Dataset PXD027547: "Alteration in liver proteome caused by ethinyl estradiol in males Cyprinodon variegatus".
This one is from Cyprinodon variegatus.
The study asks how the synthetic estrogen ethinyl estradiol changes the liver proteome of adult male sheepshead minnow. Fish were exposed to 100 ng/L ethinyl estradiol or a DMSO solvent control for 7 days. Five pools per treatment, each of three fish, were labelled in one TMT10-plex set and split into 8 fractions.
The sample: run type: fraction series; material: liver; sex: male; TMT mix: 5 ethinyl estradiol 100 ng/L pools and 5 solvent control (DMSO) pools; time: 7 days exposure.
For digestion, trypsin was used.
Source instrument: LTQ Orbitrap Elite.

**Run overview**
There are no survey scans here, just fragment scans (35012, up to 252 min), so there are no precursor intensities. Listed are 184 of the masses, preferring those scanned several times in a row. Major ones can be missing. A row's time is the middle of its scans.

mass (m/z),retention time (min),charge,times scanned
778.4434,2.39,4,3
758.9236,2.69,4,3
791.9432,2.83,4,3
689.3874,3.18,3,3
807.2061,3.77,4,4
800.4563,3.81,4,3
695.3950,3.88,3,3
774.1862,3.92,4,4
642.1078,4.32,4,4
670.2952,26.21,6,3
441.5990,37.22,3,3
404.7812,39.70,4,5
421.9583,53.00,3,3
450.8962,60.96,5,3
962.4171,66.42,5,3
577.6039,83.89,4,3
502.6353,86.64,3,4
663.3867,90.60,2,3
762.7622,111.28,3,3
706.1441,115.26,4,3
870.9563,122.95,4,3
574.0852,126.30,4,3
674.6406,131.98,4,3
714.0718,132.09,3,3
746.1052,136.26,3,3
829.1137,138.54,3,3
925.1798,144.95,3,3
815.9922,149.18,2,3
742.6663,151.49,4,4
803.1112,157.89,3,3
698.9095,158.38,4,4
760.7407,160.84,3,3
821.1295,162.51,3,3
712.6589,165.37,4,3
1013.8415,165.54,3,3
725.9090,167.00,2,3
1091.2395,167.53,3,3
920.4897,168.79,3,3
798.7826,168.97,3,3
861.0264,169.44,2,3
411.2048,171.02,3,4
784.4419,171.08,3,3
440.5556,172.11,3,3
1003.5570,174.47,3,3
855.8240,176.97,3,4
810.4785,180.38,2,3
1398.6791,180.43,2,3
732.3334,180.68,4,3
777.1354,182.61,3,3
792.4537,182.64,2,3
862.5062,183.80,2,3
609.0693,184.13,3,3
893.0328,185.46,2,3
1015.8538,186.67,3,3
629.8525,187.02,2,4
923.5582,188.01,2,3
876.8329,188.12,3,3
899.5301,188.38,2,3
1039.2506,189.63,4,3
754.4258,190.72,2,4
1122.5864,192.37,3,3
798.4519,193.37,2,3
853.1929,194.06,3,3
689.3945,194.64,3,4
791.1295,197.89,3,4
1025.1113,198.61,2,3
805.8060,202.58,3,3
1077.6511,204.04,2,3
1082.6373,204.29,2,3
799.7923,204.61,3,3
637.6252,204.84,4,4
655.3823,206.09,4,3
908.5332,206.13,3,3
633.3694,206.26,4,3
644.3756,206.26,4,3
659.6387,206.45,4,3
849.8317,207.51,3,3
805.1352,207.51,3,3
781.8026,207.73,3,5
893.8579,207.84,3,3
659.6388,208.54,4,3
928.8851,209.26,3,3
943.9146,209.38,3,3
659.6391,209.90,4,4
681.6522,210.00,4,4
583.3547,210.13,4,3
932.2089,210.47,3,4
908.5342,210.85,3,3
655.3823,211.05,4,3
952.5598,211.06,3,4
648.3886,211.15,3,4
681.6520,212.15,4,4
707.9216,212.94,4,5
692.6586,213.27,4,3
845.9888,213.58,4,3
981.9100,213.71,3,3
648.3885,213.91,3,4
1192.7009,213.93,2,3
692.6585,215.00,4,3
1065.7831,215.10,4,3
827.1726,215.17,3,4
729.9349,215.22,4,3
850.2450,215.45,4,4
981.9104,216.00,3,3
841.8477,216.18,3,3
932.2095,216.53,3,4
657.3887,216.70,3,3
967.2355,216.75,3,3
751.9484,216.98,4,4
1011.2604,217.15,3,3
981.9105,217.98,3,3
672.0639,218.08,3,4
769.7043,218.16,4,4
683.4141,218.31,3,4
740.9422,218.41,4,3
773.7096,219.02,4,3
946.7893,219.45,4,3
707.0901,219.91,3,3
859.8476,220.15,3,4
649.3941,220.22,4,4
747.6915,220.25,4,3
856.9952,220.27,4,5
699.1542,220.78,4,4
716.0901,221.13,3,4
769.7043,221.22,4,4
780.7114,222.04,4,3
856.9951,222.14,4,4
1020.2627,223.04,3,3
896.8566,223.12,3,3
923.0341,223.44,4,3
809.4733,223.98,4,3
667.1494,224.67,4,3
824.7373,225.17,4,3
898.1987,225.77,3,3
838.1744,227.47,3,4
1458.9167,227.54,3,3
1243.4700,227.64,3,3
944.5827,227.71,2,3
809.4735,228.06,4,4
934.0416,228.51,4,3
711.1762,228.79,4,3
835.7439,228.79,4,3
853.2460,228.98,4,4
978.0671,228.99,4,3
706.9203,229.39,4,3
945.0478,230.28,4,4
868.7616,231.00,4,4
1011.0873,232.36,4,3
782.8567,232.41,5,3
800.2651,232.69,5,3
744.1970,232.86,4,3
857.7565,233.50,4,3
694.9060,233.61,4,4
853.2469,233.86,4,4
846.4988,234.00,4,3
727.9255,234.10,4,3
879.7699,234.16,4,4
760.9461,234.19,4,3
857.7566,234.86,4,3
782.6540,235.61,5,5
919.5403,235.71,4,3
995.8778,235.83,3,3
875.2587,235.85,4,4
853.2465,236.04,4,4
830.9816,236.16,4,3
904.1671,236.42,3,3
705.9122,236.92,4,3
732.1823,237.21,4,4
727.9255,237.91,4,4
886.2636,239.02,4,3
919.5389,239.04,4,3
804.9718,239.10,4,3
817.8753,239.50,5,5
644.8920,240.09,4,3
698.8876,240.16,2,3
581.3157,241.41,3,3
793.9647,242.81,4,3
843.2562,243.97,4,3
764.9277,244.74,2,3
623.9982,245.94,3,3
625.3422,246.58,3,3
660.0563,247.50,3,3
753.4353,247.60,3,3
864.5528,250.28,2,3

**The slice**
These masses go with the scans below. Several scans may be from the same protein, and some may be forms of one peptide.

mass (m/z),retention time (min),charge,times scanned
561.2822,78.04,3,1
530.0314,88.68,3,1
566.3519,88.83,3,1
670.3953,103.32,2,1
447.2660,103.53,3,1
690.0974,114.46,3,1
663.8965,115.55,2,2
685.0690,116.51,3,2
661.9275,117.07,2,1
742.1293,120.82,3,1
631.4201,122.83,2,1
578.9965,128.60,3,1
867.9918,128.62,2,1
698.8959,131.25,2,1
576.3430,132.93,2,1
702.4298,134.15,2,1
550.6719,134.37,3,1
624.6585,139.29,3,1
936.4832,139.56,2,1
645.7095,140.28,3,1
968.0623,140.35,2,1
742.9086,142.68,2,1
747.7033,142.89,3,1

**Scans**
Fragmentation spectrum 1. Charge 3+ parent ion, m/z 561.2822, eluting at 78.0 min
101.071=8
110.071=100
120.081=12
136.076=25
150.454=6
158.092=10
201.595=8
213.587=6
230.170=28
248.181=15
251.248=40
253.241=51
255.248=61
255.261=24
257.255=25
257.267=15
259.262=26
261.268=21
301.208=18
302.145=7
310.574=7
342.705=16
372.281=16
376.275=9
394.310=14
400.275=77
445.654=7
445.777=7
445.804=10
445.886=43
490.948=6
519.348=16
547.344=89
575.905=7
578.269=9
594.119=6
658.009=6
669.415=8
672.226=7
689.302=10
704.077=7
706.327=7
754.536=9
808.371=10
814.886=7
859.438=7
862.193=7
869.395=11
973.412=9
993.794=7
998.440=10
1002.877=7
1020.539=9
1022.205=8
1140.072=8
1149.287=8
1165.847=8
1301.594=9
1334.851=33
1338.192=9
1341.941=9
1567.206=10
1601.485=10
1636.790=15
Proposed sequence: [TMT6plex]-AVFHEYQQMSGR (confidence 99%)
From: Annexin (A0A3Q2DJ31)
Fragment ions: 101.071 is immonium Q, 110.071 is immonium H, 120.081 is immonium F, 136.076 is immonium Y, 158.092 is y1-17, 230.170 is intact tag, 301.208 is b1, 302.145 is y3-17, 342.705 is b4^2, 372.281 is a2, 400.275 is b2, 519.348 is a3, 547.344 is b3, 578.269 is y5, 689.302 is y6-17, 706.327 is y6, 869.395 is y7, 998.440 is y8

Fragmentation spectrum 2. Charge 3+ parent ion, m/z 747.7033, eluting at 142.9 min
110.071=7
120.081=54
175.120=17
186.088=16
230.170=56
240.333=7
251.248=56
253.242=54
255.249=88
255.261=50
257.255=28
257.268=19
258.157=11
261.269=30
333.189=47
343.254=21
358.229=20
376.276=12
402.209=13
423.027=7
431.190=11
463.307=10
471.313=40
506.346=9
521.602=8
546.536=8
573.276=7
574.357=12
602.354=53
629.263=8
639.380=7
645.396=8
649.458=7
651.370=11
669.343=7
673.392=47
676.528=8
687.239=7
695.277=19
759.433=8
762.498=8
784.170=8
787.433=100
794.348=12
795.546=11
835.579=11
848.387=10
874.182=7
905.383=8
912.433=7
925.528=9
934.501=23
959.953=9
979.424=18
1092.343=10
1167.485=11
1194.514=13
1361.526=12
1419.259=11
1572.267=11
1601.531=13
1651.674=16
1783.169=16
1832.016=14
Proposed sequence: [TMT6plex]-GALMANFLSQGQVC[Carbamidomethyl]SN[Deamidated]GTR (confidence 99%)
From: Aldehyde dehydrogenase 9 family, member A1b (A0A3Q2CZ46)
Fragment ions: 120.081 is immonium F, 175.120 is y1, 230.170 is intact tag, 258.157 is y2-18, 333.189 is y3, 358.229 is b2, 431.190 is y4-17, 471.313 is b3, 574.357 is a4, 602.354 is b4, 645.396 is a5, 673.392 is b5, 695.277 is y6, 787.433 is b6, 794.348 is y7, 905.383 is y8-17, 934.501 is b7, 979.424 is y9, 1194.514 is y11

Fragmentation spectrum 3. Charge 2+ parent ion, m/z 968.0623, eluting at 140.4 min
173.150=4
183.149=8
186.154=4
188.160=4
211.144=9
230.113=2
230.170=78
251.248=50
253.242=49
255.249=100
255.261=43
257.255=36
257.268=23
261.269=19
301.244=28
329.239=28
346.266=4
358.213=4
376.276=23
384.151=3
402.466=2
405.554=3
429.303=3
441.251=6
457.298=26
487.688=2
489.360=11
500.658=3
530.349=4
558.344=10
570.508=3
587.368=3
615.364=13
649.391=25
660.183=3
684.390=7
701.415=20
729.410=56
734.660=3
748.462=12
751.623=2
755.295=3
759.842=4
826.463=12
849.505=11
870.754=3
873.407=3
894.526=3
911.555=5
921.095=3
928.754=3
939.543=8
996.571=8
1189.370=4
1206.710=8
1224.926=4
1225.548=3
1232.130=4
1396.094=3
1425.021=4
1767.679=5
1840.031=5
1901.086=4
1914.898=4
Proposed sequence: [TMT6plex]-VQTGNPIFTVC[Carbamidomethyl]LK[TMT6plex] (confidence 99%)
From: AP complex subunit beta (A0A3Q2E595)
Fragment ions: 230.170 is intact tag, 301.244 is a1, 329.239 is b1, 358.213 is int(PIF), 376.276 is y1, 429.303 is a2, 457.298 is b2, 489.360 is y2, 530.349 is a3, 558.344 is b3, 587.368 is a4, 615.364 is b4, 649.391 is y3, 701.415 is a5, 729.410 is b5, 748.462 is y4, 826.463 is b6, 849.505 is y5, 911.555 is a7, 939.543 is b7, 996.571 is y6, 1206.710 is y8

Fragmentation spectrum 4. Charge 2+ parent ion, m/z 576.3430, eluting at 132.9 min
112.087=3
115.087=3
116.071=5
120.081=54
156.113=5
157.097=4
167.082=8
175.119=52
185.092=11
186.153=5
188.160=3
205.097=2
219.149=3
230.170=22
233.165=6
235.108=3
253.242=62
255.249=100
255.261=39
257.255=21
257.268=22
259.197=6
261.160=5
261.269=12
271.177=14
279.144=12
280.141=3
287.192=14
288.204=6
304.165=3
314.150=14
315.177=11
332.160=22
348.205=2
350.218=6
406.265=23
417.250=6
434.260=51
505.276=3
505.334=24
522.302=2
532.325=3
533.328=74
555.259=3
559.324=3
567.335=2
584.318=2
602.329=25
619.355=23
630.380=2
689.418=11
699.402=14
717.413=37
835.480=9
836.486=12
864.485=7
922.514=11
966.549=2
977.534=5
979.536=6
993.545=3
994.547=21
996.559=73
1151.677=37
Proposed sequence: [TMT6plex]-GFVPSFLR (confidence 99%)
From: Dicarboxylate carrier UCP2 (A0A3Q2DR56)
Fragment ions: 112.087 is immonium R-17, 120.081 is immonium F, 157.097 is int(PS-28), 167.082 is int(PS-18), 175.119 is y1, 185.092 is int(PS), 230.170 is intact tag, 233.165 is int(FL-28), 235.108 is int(SF), 259.197 is a1, 261.160 is int(FL), 271.177 is y2-17, 287.192 is b1, 288.204 is y2, 314.150 is int(PSF-18), 332.160 is int(PSF), 406.265 is a2, 434.260 is b2, 505.276 is y4-17, 505.334 is a3, 522.302 is y4, 533.328 is b3, 567.335 is precursor-18^2, 602.329 is y5-17, 619.355 is y5, 630.380 is b4, 689.418 is a5, 699.402 is b5-18, 717.413 is b5, 836.486 is a6, 864.485 is b6, 1151.677 is precursor

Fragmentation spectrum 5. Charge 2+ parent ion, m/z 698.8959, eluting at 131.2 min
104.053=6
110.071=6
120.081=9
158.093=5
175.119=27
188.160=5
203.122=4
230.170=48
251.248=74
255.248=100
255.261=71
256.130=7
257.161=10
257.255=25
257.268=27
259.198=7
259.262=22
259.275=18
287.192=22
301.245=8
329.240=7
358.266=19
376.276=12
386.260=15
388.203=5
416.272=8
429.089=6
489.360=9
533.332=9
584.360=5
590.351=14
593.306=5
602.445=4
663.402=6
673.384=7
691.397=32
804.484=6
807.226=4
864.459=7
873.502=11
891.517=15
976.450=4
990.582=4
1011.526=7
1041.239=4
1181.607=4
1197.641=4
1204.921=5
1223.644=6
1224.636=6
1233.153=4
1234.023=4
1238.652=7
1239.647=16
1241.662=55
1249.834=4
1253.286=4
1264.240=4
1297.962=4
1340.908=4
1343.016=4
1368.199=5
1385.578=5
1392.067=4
Proposed sequence: [TMT6plex]-GVFGTISTMVR (confidence 99%)
From: Dicarboxylate carrier UCP2 (A0A3Q2DR56)
Fragment ions: 104.053 is immonium M, 120.081 is immonium F, 158.093 is y1-17, 175.119 is y1, 230.170 is intact tag, 257.161 is y2-17, 259.198 is a1, 287.192 is b1, 358.266 is a2, 386.260 is b2, 388.203 is y3-17, 533.332 is b3, 590.351 is b4, 593.306 is y5, 663.402 is a5, 673.384 is b5-18, 691.397 is b5, 804.484 is b6, 864.459 is y8, 873.502 is b7-18, 891.517 is b7, 1011.526 is y9

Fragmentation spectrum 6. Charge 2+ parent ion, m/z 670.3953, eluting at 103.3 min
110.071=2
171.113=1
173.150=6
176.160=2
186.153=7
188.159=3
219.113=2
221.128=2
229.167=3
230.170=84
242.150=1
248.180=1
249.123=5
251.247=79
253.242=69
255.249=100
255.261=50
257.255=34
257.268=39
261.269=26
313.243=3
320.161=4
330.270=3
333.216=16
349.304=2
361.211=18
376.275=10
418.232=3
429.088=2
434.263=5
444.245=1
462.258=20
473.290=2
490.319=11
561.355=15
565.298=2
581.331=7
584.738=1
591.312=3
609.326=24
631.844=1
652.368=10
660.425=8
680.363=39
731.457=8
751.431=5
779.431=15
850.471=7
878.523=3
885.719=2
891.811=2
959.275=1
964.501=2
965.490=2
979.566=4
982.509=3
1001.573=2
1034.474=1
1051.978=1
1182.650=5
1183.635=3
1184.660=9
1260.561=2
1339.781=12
Proposed sequence: [TMT6plex]-MTFAVANK[TMT6plex] (confidence 99%)
From: Protein disulfide-isomerase (A0A3Q2DYC6)
Fragment ions: 230.170 is intact tag, 242.150 is int(AVA), 320.161 is int(TFA), 333.216 is a1, 361.211 is b1, 376.275 is y1, 434.263 is a2, 444.245 is b2-18, 462.258 is b2, 473.290 is y2-17, 490.319 is y2, 561.355 is y3, 581.331 is a3, 591.312 is b3-18, 609.326 is b3, 652.368 is a4, 660.425 is y4, 680.363 is b4, 731.457 is y5, 779.431 is b5, 850.471 is b6, 878.523 is y6, 1339.781 is precursor

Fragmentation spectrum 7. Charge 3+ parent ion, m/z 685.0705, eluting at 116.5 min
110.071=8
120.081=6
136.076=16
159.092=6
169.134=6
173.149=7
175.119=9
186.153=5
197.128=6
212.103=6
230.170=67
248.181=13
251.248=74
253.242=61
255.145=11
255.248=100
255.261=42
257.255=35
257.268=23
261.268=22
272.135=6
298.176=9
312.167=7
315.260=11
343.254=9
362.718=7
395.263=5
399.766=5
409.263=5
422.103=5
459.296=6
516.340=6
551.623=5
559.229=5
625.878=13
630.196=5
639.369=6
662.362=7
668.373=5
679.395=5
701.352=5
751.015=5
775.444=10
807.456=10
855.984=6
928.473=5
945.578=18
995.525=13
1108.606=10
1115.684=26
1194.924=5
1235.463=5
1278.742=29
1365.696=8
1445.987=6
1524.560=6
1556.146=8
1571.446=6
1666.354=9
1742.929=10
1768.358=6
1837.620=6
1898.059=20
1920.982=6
Proposed sequence: [TMT6plex]-TK[TMT6plex]EQLGYIVFSGPR (confidence 99%)
From: Insulin-degrading enzyme (A0A3Q2FJJ0)
Fragment ions: 120.081 is immonium F, 136.076 is immonium Y, 175.119 is y1, 230.170 is intact tag, 255.145 is y2-17, 312.167 is y3-17, 409.263 is b3^2, 662.362 is y6, 679.395 is precursor-17^3, 775.444 is y7, 945.578 is b4, 995.525 is y9, 1108.606 is y10, 1115.684 is b6, 1278.742 is b7, 1365.696 is y12

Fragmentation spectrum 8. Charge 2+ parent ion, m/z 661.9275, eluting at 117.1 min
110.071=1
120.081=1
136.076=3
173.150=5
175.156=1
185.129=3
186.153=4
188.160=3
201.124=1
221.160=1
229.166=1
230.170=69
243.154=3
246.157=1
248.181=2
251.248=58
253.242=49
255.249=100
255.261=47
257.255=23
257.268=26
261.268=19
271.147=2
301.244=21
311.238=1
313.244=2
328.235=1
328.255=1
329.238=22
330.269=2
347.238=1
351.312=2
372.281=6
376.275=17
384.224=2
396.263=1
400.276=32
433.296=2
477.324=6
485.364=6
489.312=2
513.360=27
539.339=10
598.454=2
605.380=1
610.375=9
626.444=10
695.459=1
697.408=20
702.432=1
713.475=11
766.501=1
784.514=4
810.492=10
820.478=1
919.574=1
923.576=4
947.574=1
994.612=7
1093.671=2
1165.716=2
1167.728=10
Proposed sequence: [TMT6plex]-VALISAYK[TMT6plex] (confidence 99%)
From: Annexin (A0A3Q2DJ31)
Fragment ions: 136.076 is immonium Y, 230.170 is intact tag, 301.244 is a1, 329.238 is b1, 372.281 is a2, 376.275 is y1, 400.276 is b2, 485.364 is a3, 513.360 is b3, 539.339 is y2, 610.375 is y3, 626.444 is b4, 695.459 is b5-18, 697.408 is y4, 713.475 is b5, 766.501 is b6-18, 784.514 is b6, 810.492 is y5, 923.576 is y6, 947.574 is b7, 994.612 is y7

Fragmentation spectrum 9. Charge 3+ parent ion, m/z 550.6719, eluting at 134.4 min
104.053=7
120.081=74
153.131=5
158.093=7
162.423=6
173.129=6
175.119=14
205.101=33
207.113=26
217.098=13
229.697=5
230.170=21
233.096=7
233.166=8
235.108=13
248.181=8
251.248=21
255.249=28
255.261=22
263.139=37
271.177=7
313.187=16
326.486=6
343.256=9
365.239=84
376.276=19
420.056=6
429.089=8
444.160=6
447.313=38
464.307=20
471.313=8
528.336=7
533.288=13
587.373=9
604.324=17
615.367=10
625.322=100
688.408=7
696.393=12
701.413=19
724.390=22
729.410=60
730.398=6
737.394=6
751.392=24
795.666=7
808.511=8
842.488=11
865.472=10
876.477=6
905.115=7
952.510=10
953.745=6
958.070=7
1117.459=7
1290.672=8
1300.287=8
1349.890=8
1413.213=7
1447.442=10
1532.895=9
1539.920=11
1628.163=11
Proposed sequence: [TMT6plex]-LQGSNIFTIAK[TMT6plex] (confidence 99%)
From: AP complex subunit beta (A0A3Q2E595)
Fragment ions: 120.081 is immonium F, 230.170 is intact tag, 343.256 is b1, 376.276 is y1, 447.313 is y2, 471.313 is b2, 528.336 is b3, 587.373 is a4, 615.367 is b4, 701.413 is a5, 729.410 is b5, 808.511 is y5, 842.488 is b6

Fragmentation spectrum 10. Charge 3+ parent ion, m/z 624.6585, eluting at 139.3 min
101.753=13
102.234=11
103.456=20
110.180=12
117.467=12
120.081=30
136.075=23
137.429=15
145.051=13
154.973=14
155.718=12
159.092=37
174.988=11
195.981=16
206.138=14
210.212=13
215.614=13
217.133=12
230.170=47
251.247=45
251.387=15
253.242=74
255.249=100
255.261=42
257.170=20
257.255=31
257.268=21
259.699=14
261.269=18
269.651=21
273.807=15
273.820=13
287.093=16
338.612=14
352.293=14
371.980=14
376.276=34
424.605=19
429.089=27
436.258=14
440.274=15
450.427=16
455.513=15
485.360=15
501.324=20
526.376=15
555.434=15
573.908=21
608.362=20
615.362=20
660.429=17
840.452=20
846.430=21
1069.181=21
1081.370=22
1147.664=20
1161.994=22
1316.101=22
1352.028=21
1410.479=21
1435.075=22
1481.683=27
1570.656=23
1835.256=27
Proposed sequence: [TMT6plex]-SAINC[Carbamidomethyl]AWTMMTK[TMT6plex] (confidence 90%)
From: Dicarboxylate carrier UCP2 (A0A3Q2DR56)
Fragment ions: 159.092 is immonium W, 230.170 is intact tag, 376.276 is y1, 501.324 is b3, 608.362 is y3, 615.362 is b4, 840.452 is y5, 846.430 is b6

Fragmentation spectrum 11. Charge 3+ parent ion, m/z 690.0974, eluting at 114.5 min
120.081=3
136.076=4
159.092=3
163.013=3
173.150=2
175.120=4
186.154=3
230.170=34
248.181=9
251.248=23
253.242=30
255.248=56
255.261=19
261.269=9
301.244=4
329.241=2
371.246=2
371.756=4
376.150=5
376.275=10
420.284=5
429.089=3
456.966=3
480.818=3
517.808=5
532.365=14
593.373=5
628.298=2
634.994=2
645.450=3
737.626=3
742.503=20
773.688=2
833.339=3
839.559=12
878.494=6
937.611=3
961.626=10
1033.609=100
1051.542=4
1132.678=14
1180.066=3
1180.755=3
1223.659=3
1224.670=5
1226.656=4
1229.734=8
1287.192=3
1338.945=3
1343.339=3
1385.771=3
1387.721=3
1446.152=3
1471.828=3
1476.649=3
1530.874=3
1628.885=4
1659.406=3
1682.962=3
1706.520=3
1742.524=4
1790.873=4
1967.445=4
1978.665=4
Proposed sequence: [TMT6plex]-FK[TMT6plex]PSDVPPPLGVK[TMT6plex] (confidence 99%)
From: Dicarboxylate carrier UCP2 (A0A3Q2DR56)
Fragment ions: 120.081 is immonium F, 230.170 is intact tag, 371.756 is y5^2, 376.275 is y1, 420.284 is y6^2, 532.365 is y3, 645.450 is y4, 742.503 is y5, 839.559 is y6, 1033.609 is b5, 1132.678 is b6, 1229.734 is b7

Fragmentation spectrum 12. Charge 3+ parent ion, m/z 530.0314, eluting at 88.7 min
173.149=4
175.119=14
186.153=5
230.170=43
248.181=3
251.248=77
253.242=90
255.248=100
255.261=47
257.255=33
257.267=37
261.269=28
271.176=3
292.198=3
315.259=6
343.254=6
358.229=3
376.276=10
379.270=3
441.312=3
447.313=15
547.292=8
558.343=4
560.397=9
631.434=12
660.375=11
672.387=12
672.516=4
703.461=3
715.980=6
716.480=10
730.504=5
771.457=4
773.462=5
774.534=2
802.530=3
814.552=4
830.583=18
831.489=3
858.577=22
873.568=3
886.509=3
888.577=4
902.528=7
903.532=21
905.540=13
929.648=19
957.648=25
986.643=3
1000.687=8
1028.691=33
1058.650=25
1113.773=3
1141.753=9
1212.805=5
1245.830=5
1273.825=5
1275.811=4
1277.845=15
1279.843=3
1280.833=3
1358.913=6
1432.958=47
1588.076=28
Proposed sequence: [TMT6plex]-LK[TMT6plex]GTVALAK[TMT6plex] (confidence 99%)
From: Protein disulfide-isomerase (A0A3Q2DYC6)
Fragment ions: 230.170 is intact tag, 315.259 is a1, 343.254 is b1, 376.276 is y1, 379.270 is b3^2, 447.313 is y2, 560.397 is y3, 631.434 is y4, 672.516 is a2, 730.504 is y5, 830.583 is a4, 858.577 is b4, 888.577 is y7, 929.648 is a5, 957.648 is b5, 1000.687 is a6, 1028.691 is b6, 1212.805 is b8, 1245.830 is y8, 1588.076 is precursor

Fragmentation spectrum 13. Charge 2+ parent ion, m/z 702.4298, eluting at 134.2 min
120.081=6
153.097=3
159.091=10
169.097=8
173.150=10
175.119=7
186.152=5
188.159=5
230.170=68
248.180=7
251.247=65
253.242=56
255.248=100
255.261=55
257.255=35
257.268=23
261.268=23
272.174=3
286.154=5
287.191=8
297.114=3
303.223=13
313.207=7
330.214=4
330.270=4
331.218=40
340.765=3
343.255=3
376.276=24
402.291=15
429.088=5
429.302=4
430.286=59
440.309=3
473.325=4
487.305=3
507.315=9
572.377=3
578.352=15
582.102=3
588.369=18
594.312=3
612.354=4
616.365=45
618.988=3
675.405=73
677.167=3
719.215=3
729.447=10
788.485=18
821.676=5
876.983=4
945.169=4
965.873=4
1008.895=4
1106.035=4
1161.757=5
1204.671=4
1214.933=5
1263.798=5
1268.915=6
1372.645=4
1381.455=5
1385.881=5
Proposed sequence: [TMT6plex]-TVWLPAMK[TMT6plex] (confidence 99%)
From: AP complex subunit beta (A0A3Q2E595)
Fragment ions: 159.091 is immonium W, 230.170 is intact tag, 303.223 is a1, 331.218 is b1, 376.276 is y1, 402.291 is a2, 430.286 is b2, 507.315 is y2, 578.352 is y3, 588.369 is a3, 616.365 is b3, 675.405 is y4, 729.447 is b4, 788.485 is y5

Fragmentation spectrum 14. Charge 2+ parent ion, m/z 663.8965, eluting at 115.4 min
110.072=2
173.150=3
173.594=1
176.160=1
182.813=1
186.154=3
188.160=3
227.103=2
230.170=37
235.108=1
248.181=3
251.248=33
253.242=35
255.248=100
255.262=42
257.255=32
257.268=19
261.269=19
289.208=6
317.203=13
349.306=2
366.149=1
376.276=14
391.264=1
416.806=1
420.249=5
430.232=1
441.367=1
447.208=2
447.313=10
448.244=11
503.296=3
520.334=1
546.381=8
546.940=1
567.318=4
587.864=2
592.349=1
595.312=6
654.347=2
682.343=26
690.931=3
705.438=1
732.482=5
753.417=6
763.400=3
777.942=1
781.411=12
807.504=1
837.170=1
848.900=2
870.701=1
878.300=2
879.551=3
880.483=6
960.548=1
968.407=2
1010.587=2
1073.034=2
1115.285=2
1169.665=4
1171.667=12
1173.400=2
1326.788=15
Proposed sequence: [TMT6plex]-SMFSVVAK[TMT6plex] (confidence 99%)
From: Cytochrome c oxidase subunit NDUFA4 (A0A3Q2CG28)
Fragment ions: 230.170 is intact tag, 289.208 is a1, 317.203 is b1, 366.149 is int(MFS), 376.276 is y1, 420.249 is a2, 430.232 is b2-18, 447.313 is y2, 448.244 is b2, 546.381 is y3, 567.318 is a3, 595.312 is b3, 654.347 is a4, 682.343 is b4, 732.482 is y5, 753.417 is a5, 763.400 is b5-18, 781.411 is b5, 879.551 is y6, 880.483 is b6, 1010.587 is y7, 1326.788 is precursor

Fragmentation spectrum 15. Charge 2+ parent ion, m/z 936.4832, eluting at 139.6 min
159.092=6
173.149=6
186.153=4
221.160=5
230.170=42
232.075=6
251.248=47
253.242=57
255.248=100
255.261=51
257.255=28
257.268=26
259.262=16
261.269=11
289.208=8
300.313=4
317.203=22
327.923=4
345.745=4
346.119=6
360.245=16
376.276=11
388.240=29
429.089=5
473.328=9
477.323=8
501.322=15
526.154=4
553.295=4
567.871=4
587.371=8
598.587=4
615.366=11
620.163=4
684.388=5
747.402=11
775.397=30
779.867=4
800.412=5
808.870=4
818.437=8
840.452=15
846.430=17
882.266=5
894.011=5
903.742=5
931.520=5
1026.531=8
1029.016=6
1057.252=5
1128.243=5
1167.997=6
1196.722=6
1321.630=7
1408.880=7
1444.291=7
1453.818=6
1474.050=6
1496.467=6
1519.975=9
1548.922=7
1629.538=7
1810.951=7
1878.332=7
Same neutral mass as scan 10, at another charge and at about the same time. The peaks in common include that scan's b3, b4, b6, y1 and y5.
Proposed sequence: [TMT6plex]-SAINC[Carbamidomethyl]AWTMMTK[TMT6plex] (confidence 99%)
From: Dicarboxylate carrier UCP2 (A0A3Q2DR56)
Fragment ions: 159.092 is immonium W, 230.170 is intact tag, 289.208 is a1, 317.203 is b1, 346.119 is int(NC[Carbamidomethyl]A), 360.245 is a2, 376.276 is y1, 388.240 is b2, 473.328 is a3, 477.323 is y2, 501.322 is b3, 587.371 is a4, 615.366 is b4, 747.402 is a5, 775.397 is b5, 818.437 is a6, 840.452 is y5, 846.430 is b6, 1026.531 is y6

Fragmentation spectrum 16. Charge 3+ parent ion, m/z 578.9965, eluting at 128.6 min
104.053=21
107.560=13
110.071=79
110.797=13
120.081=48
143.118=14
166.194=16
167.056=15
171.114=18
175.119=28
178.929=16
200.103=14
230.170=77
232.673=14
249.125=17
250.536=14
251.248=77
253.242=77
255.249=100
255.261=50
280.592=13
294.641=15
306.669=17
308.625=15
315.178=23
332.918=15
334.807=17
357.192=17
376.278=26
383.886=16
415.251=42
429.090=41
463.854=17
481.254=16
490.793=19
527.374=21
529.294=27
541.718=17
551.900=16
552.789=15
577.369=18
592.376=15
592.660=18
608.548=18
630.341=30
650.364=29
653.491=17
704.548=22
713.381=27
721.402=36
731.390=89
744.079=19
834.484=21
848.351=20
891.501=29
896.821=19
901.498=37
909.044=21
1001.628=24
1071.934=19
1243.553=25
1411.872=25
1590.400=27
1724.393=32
Proposed sequence: [TMT6plex]-ANNTTLGLAAGVFTR (confidence 99%)
From: Aldehyde dehydrogenase 9 family, member A1b (A0A3Q2CZ46)
Fragment ions: 120.081 is immonium F, 175.119 is y1, 200.103 is int(AAG), 230.170 is intact tag, 415.251 is b2, 529.294 is b3, 630.341 is b4, 650.364 is y6, 713.381 is b5-18, 721.402 is y7, 731.390 is b5, 834.484 is y8, 891.501 is y9, 901.498 is b7

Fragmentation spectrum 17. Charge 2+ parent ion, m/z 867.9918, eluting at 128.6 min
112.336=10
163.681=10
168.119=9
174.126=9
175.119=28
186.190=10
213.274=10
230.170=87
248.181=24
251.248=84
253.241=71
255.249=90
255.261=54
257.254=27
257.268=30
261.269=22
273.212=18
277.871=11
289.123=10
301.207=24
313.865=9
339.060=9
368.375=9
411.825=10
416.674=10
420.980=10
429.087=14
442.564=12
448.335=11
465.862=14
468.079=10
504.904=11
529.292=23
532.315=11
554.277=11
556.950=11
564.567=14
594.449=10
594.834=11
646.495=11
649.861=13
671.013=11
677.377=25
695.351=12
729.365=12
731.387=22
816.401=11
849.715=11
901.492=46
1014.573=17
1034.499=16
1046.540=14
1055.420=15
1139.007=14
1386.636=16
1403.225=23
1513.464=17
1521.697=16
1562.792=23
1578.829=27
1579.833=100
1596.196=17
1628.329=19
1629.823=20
The same neutral mass as scan 16, in a different charge state and at about the same time. The peaks in common include that scan's b3, b5, b7 and y1.
Proposed sequence: [TMT6plex]-ANNTTLGLAAGVFTR (confidence 90%)
From: Aldehyde dehydrogenase 9 family, member A1b (A0A3Q2CZ46)
Fragment ions: 175.119 is y1, 230.170 is intact tag, 273.212 is a1, 301.207 is b1, 529.292 is b3, 594.834 is y12-18^2, 731.387 is b5, 901.492 is b7, 1014.573 is b8

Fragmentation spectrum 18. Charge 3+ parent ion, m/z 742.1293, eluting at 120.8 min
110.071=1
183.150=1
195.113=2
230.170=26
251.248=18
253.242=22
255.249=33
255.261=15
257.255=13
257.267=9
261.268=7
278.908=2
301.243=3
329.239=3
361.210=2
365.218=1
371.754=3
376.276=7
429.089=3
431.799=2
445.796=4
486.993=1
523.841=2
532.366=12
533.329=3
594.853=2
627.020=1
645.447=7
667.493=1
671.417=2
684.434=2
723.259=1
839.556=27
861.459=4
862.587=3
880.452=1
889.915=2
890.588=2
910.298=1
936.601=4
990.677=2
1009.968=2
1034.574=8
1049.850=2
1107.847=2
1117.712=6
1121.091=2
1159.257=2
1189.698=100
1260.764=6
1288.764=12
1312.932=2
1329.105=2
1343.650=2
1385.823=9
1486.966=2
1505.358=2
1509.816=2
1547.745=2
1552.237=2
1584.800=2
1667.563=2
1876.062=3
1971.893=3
Against scan 11, this peptide measures about 156.10 Da heavier. Shared peaks include scan 11's y1, y3, y4, y5^2 and y6. Moved by the same mass: scan 11's b5 to 1189.698 (b7 here), b6 to 1288.764 (b8 here), b7 to 1385.823 (b9 here).
Proposed sequence: [TMT6plex]-VGFK[TMT6plex]PSDVPPPLGVK[TMT6plex] (confidence 99%)
From: Dicarboxylate carrier UCP2 (A0A3Q2DR56)
Fragment ions: 195.113 is int(PP), 230.170 is intact tag, 301.243 is a1, 329.239 is b1, 365.218 is int(PPLG), 371.754 is y5^2, 376.276 is y1, 445.796 is b4^2, 532.366 is y3, 533.329 is b3, 645.447 is y4, 839.556 is y6, 862.587 is a4, 890.588 is b4, 936.601 is y7, 1189.698 is b7, 1260.764 is a8, 1288.764 is b8, 1385.823 is b9

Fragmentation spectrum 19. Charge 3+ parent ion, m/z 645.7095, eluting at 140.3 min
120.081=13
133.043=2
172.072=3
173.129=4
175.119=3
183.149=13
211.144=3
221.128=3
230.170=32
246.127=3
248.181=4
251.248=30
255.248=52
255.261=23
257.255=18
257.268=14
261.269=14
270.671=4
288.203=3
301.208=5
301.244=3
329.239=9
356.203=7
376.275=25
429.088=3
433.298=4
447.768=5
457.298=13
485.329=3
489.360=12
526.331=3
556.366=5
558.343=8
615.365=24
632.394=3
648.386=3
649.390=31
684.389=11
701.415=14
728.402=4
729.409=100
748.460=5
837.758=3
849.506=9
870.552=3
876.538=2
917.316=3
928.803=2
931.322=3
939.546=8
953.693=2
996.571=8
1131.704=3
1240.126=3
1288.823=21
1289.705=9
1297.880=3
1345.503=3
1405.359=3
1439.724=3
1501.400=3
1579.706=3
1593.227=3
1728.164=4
The same neutral mass as scan 3, at another charge and at about the same time. Recurring here: scan 3's b5, b7, y1, y2, y3, y4, y5 and y6.
Proposed sequence: [TMT6plex]-VQTGNPIFTVC[Carbamidomethyl]LK[TMT6plex] (confidence 99%)
From: AP complex subunit beta (A0A3Q2E595)
Fragment ions: 120.081 is immonium F, 133.043 is immonium C(cam), 172.072 is int(GN), 183.149 is int(PI-28), 211.144 is int(PI), 230.170 is intact tag, 301.244 is a1, 329.239 is b1, 376.275 is y1, 457.298 is b2, 489.360 is y2, 558.343 is b3, 615.365 is b4, 649.390 is y3, 701.415 is a5, 729.409 is b5, 748.460 is y4, 849.506 is y5, 939.546 is b7, 996.571 is y6

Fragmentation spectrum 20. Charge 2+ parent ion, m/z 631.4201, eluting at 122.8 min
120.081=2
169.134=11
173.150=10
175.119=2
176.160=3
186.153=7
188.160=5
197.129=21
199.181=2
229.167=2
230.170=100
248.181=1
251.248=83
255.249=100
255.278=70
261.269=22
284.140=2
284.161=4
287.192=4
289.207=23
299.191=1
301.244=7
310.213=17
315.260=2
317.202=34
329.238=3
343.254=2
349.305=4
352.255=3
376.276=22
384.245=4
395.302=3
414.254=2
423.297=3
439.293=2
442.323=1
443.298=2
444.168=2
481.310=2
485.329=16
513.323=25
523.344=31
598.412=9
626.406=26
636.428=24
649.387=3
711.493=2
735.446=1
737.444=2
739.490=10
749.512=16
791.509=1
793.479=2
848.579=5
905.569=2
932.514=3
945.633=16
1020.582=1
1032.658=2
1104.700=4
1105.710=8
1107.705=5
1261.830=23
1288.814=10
Proposed sequence: [TMT6plex]-SPVIIFK[TMT6plex] (confidence 99%)
From: Aldehyde dehydrogenase 9 family, member A1b (A0A3Q2CZ46)
Fragment ions: 120.081 is immonium F, 230.170 is intact tag, 289.207 is a1, 310.213 is int(PVI), 317.202 is b1, 376.276 is y1, 414.254 is b2, 423.297 is int(PVII), 485.329 is a3, 513.323 is b3, 523.344 is y2, 598.412 is a4, 626.406 is b4, 636.428 is y3, 711.493 is a5, 739.490 is b5, 749.512 is y4, 848.579 is y5, 945.633 is y6, 1261.830 is precursor

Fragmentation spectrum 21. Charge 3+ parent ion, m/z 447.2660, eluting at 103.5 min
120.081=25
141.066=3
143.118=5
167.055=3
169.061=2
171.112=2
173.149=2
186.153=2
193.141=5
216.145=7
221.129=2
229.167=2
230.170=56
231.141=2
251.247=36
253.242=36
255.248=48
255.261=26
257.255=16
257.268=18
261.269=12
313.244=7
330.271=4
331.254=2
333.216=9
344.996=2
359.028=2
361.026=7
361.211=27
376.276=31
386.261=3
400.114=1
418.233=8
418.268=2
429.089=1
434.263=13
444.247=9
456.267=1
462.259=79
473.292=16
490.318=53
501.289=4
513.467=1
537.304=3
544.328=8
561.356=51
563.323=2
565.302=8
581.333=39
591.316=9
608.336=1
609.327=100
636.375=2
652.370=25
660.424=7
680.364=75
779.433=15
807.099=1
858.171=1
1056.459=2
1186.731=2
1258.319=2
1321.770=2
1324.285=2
Same neutral mass as scan 6, at another charge and at about the same time. Recurring here: scan 6's b2, b3, b4, b5, y1, y2, y3 and y4.
Proposed sequence: [TMT6plex]-MTFAVANK[TMT6plex] (confidence 99%)
From: Protein disulfide-isomerase (A0A3Q2DYC6)
Fragment ions: 120.081 is immonium F, 143.118 is int(AV-28), 171.112 is int(AV), 230.170 is intact tag, 333.216 is a1, 361.211 is b1, 376.276 is y1, 434.263 is a2, 444.247 is b2-18, 462.259 is b2, 473.292 is y2-17, 490.318 is y2, 544.328 is y3-17, 561.356 is y3, 581.333 is a3, 591.316 is b3-18, 609.327 is b3, 652.370 is a4, 660.424 is y4, 680.364 is b4, 779.433 is b5

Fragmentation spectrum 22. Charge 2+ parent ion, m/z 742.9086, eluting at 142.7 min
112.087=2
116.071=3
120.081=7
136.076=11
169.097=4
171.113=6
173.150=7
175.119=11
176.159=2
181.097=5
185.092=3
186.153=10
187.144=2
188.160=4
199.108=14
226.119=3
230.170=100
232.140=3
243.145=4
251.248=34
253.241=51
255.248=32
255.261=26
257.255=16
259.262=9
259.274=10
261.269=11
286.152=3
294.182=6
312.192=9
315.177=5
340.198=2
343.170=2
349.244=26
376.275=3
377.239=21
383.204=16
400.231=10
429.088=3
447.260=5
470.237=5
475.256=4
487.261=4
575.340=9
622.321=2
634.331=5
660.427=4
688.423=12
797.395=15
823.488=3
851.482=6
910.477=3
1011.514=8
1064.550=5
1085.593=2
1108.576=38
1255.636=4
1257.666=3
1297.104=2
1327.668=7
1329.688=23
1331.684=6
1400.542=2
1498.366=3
Proposed sequence: [TMT6plex]-FPTIYFSPAGR (confidence 99%)
From: Protein disulfide-isomerase (A0A3Q2DYC6)
Fragment ions: 112.087 is immonium R-17, 120.081 is immonium F, 136.076 is immonium Y, 175.119 is y1, 226.119 is int(PAG), 230.170 is intact tag, 232.140 is y2, 286.152 is y3-17, 294.182 is int(PTI-18), 312.192 is int(PTI), 349.244 is a1, 377.239 is b1, 383.204 is y4-17, 400.231 is y4, 470.237 is y5-17, 475.256 is int(PTIY), 487.261 is y5, 575.340 is b3, 622.321 is int(PTIYF), 634.331 is y6, 660.427 is a4, 688.423 is b4, 797.395 is y7, 823.488 is a5, 851.482 is b5, 910.477 is y8, 1085.593 is b7, 1108.576 is y10

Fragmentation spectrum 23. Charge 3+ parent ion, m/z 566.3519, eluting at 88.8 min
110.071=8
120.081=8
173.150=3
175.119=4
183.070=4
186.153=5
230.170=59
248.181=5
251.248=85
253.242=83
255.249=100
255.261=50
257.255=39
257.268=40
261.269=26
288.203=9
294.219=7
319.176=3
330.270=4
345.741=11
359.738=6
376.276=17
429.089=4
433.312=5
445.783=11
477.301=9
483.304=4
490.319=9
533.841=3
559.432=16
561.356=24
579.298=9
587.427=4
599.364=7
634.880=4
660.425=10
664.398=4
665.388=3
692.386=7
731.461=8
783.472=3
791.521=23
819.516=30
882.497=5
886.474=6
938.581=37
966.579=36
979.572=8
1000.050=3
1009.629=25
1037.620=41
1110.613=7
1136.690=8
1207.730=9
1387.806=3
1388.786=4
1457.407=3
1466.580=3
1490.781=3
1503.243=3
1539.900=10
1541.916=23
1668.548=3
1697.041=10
Relative to scan 21, this peptide measures about 357.26 Da heavier. The peaks in common include scan 21's y1, y2, y3 and y4. Shifted by that mass: scan 21's b2 to 819.516 (b3 here), b3 to 966.579 (b4 here), b4 to 1037.620 (b5 here), b5 to 1136.690 (b6 here).
Proposed sequence: [TMT6plex]-K[TMT6plex]MTFAVANK[TMT6plex] (confidence 99%)
From: Protein disulfide-isomerase (A0A3Q2DYC6)
Fragment ions: 120.081 is immonium F, 230.170 is intact tag, 294.219 is b1^2, 359.738 is b2^2, 376.276 is y1, 490.319 is y2, 559.432 is a1, 561.356 is y3, 587.427 is b1, 660.425 is y4, 731.461 is y5, 791.521 is a3, 819.516 is b3, 966.579 is b4, 979.572 is y7, 1009.629 is a5, 1037.620 is b5, 1110.613 is y8, 1136.690 is b6, 1207.730 is b7, 1697.041 is precursor

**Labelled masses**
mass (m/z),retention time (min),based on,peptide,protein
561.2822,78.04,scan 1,[TMT6plex]-AVFHEYQQMSGR,Annexin (A0A3Q2DJ31)
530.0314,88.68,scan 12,[TMT6plex]-LK[TMT6plex]GTVALAK[TMT6plex],Protein disulfide-isomerase (A0A3Q2DYC6)
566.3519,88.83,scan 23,[TMT6plex]-K[TMT6plex]MTFAVANK[TMT6plex],Protein disulfide-isomerase (A0A3Q2DYC6)
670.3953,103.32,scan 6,[TMT6plex]-MTFAVANK[TMT6plex],Protein disulfide-isomerase (A0A3Q2DYC6)
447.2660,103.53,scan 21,[TMT6plex]-MTFAVANK[TMT6plex],Protein disulfide-isomerase (A0A3Q2DYC6)
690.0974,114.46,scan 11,[TMT6plex]-FK[TMT6plex]PSDVPPPLGVK[TMT6plex],Dicarboxylate carrier UCP2 (A0A3Q2DR56)
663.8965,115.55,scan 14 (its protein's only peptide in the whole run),[TMT6plex]-SMFSVVAK[TMT6plex],Cytochrome c oxidase subunit NDUFA4 (A0A3Q2CG28) (rests on one peptide)
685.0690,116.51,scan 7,[TMT6plex]-TK[TMT6plex]EQLGYIVFSGPR,Insulin-degrading enzyme (A0A3Q2FJJ0)
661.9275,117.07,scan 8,[TMT6plex]-VALISAYK[TMT6plex],Annexin (A0A3Q2DJ31)
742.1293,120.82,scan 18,[TMT6plex]-VGFK[TMT6plex]PSDVPPPLGVK[TMT6plex],Dicarboxylate carrier UCP2 (A0A3Q2DR56)
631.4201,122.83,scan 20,[TMT6plex]-SPVIIFK[TMT6plex],"Aldehyde dehydrogenase 9 family, member A1b (A0A3Q2CZ46)"
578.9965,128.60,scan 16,[TMT6plex]-ANNTTLGLAAGVFTR,"Aldehyde dehydrogenase 9 family, member A1b (A0A3Q2CZ46)"
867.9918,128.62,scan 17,[TMT6plex]-ANNTTLGLAAGVFTR,"Aldehyde dehydrogenase 9 family, member A1b (A0A3Q2CZ46)"
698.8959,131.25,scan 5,[TMT6plex]-GVFGTISTMVR,Dicarboxylate carrier UCP2 (A0A3Q2DR56)
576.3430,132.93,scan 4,[TMT6plex]-GFVPSFLR,Dicarboxylate carrier UCP2 (A0A3Q2DR56)
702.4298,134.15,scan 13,[TMT6plex]-TVWLPAMK[TMT6plex],AP complex subunit beta (A0A3Q2E595)
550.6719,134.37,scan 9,[TMT6plex]-LQGSNIFTIAK[TMT6plex],AP complex subunit beta (A0A3Q2E595)
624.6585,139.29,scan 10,[TMT6plex]-SAINC[Carbamidomethyl]AWTMMTK[TMT6plex],Dicarboxylate carrier UCP2 (A0A3Q2DR56)
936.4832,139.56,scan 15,[TMT6plex]-SAINC[Carbamidomethyl]AWTMMTK[TMT6plex],Dicarboxylate carrier UCP2 (A0A3Q2DR56)
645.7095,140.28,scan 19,[TMT6plex]-VQTGNPIFTVC[Carbamidomethyl]LK[TMT6plex],AP complex subunit beta (A0A3Q2E595)
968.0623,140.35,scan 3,[TMT6plex]-VQTGNPIFTVC[Carbamidomethyl]LK[TMT6plex],AP complex subunit beta (A0A3Q2E595)
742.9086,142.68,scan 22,[TMT6plex]-FPTIYFSPAGR,Protein disulfide-isomerase (A0A3Q2DYC6)
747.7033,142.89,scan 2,[TMT6plex]-GALMANFLSQGQVC[Carbamidomethyl]SN[Deamidated]GTR,"Aldehyde dehydrogenase 9 family, member A1b (A0A3Q2CZ46)"

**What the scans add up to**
- Scans 1 and 8: 2 peptides of Annexin (A0A3Q2DJ31). These scans cover residues 233-240 and 390-401 of its 502 residues.
- Scans 2, 16, 17 and 20: 3 peptides of Aldehyde dehydrogenase 9 family, member A1b (A0A3Q2CZ46). These scans cover residues 278-284, 294-312 and 431-445 of its 513 residues.
- Scans 3, 9, 13 and 19: 3 peptides of AP complex subunit beta (A0A3Q2E595). These scans cover residues 760-767, 916-926 and 953-965 of its 985 residues.
- Scans 4, 5, 10, 11, 15 and 18: 5 peptides of Dicarboxylate carrier UCP2 (A0A3Q2DR56). These scans cover residues 2-16, 57-67, 249-260 and 269-276 of its 305 residues.
- Scans 6, 12, 21, 22 and 23: 4 peptides of Protein disulfide-isomerase (A0A3Q2DYC6). These scans cover residues 63-71, 283-291 and 437-447 of its 494 residues.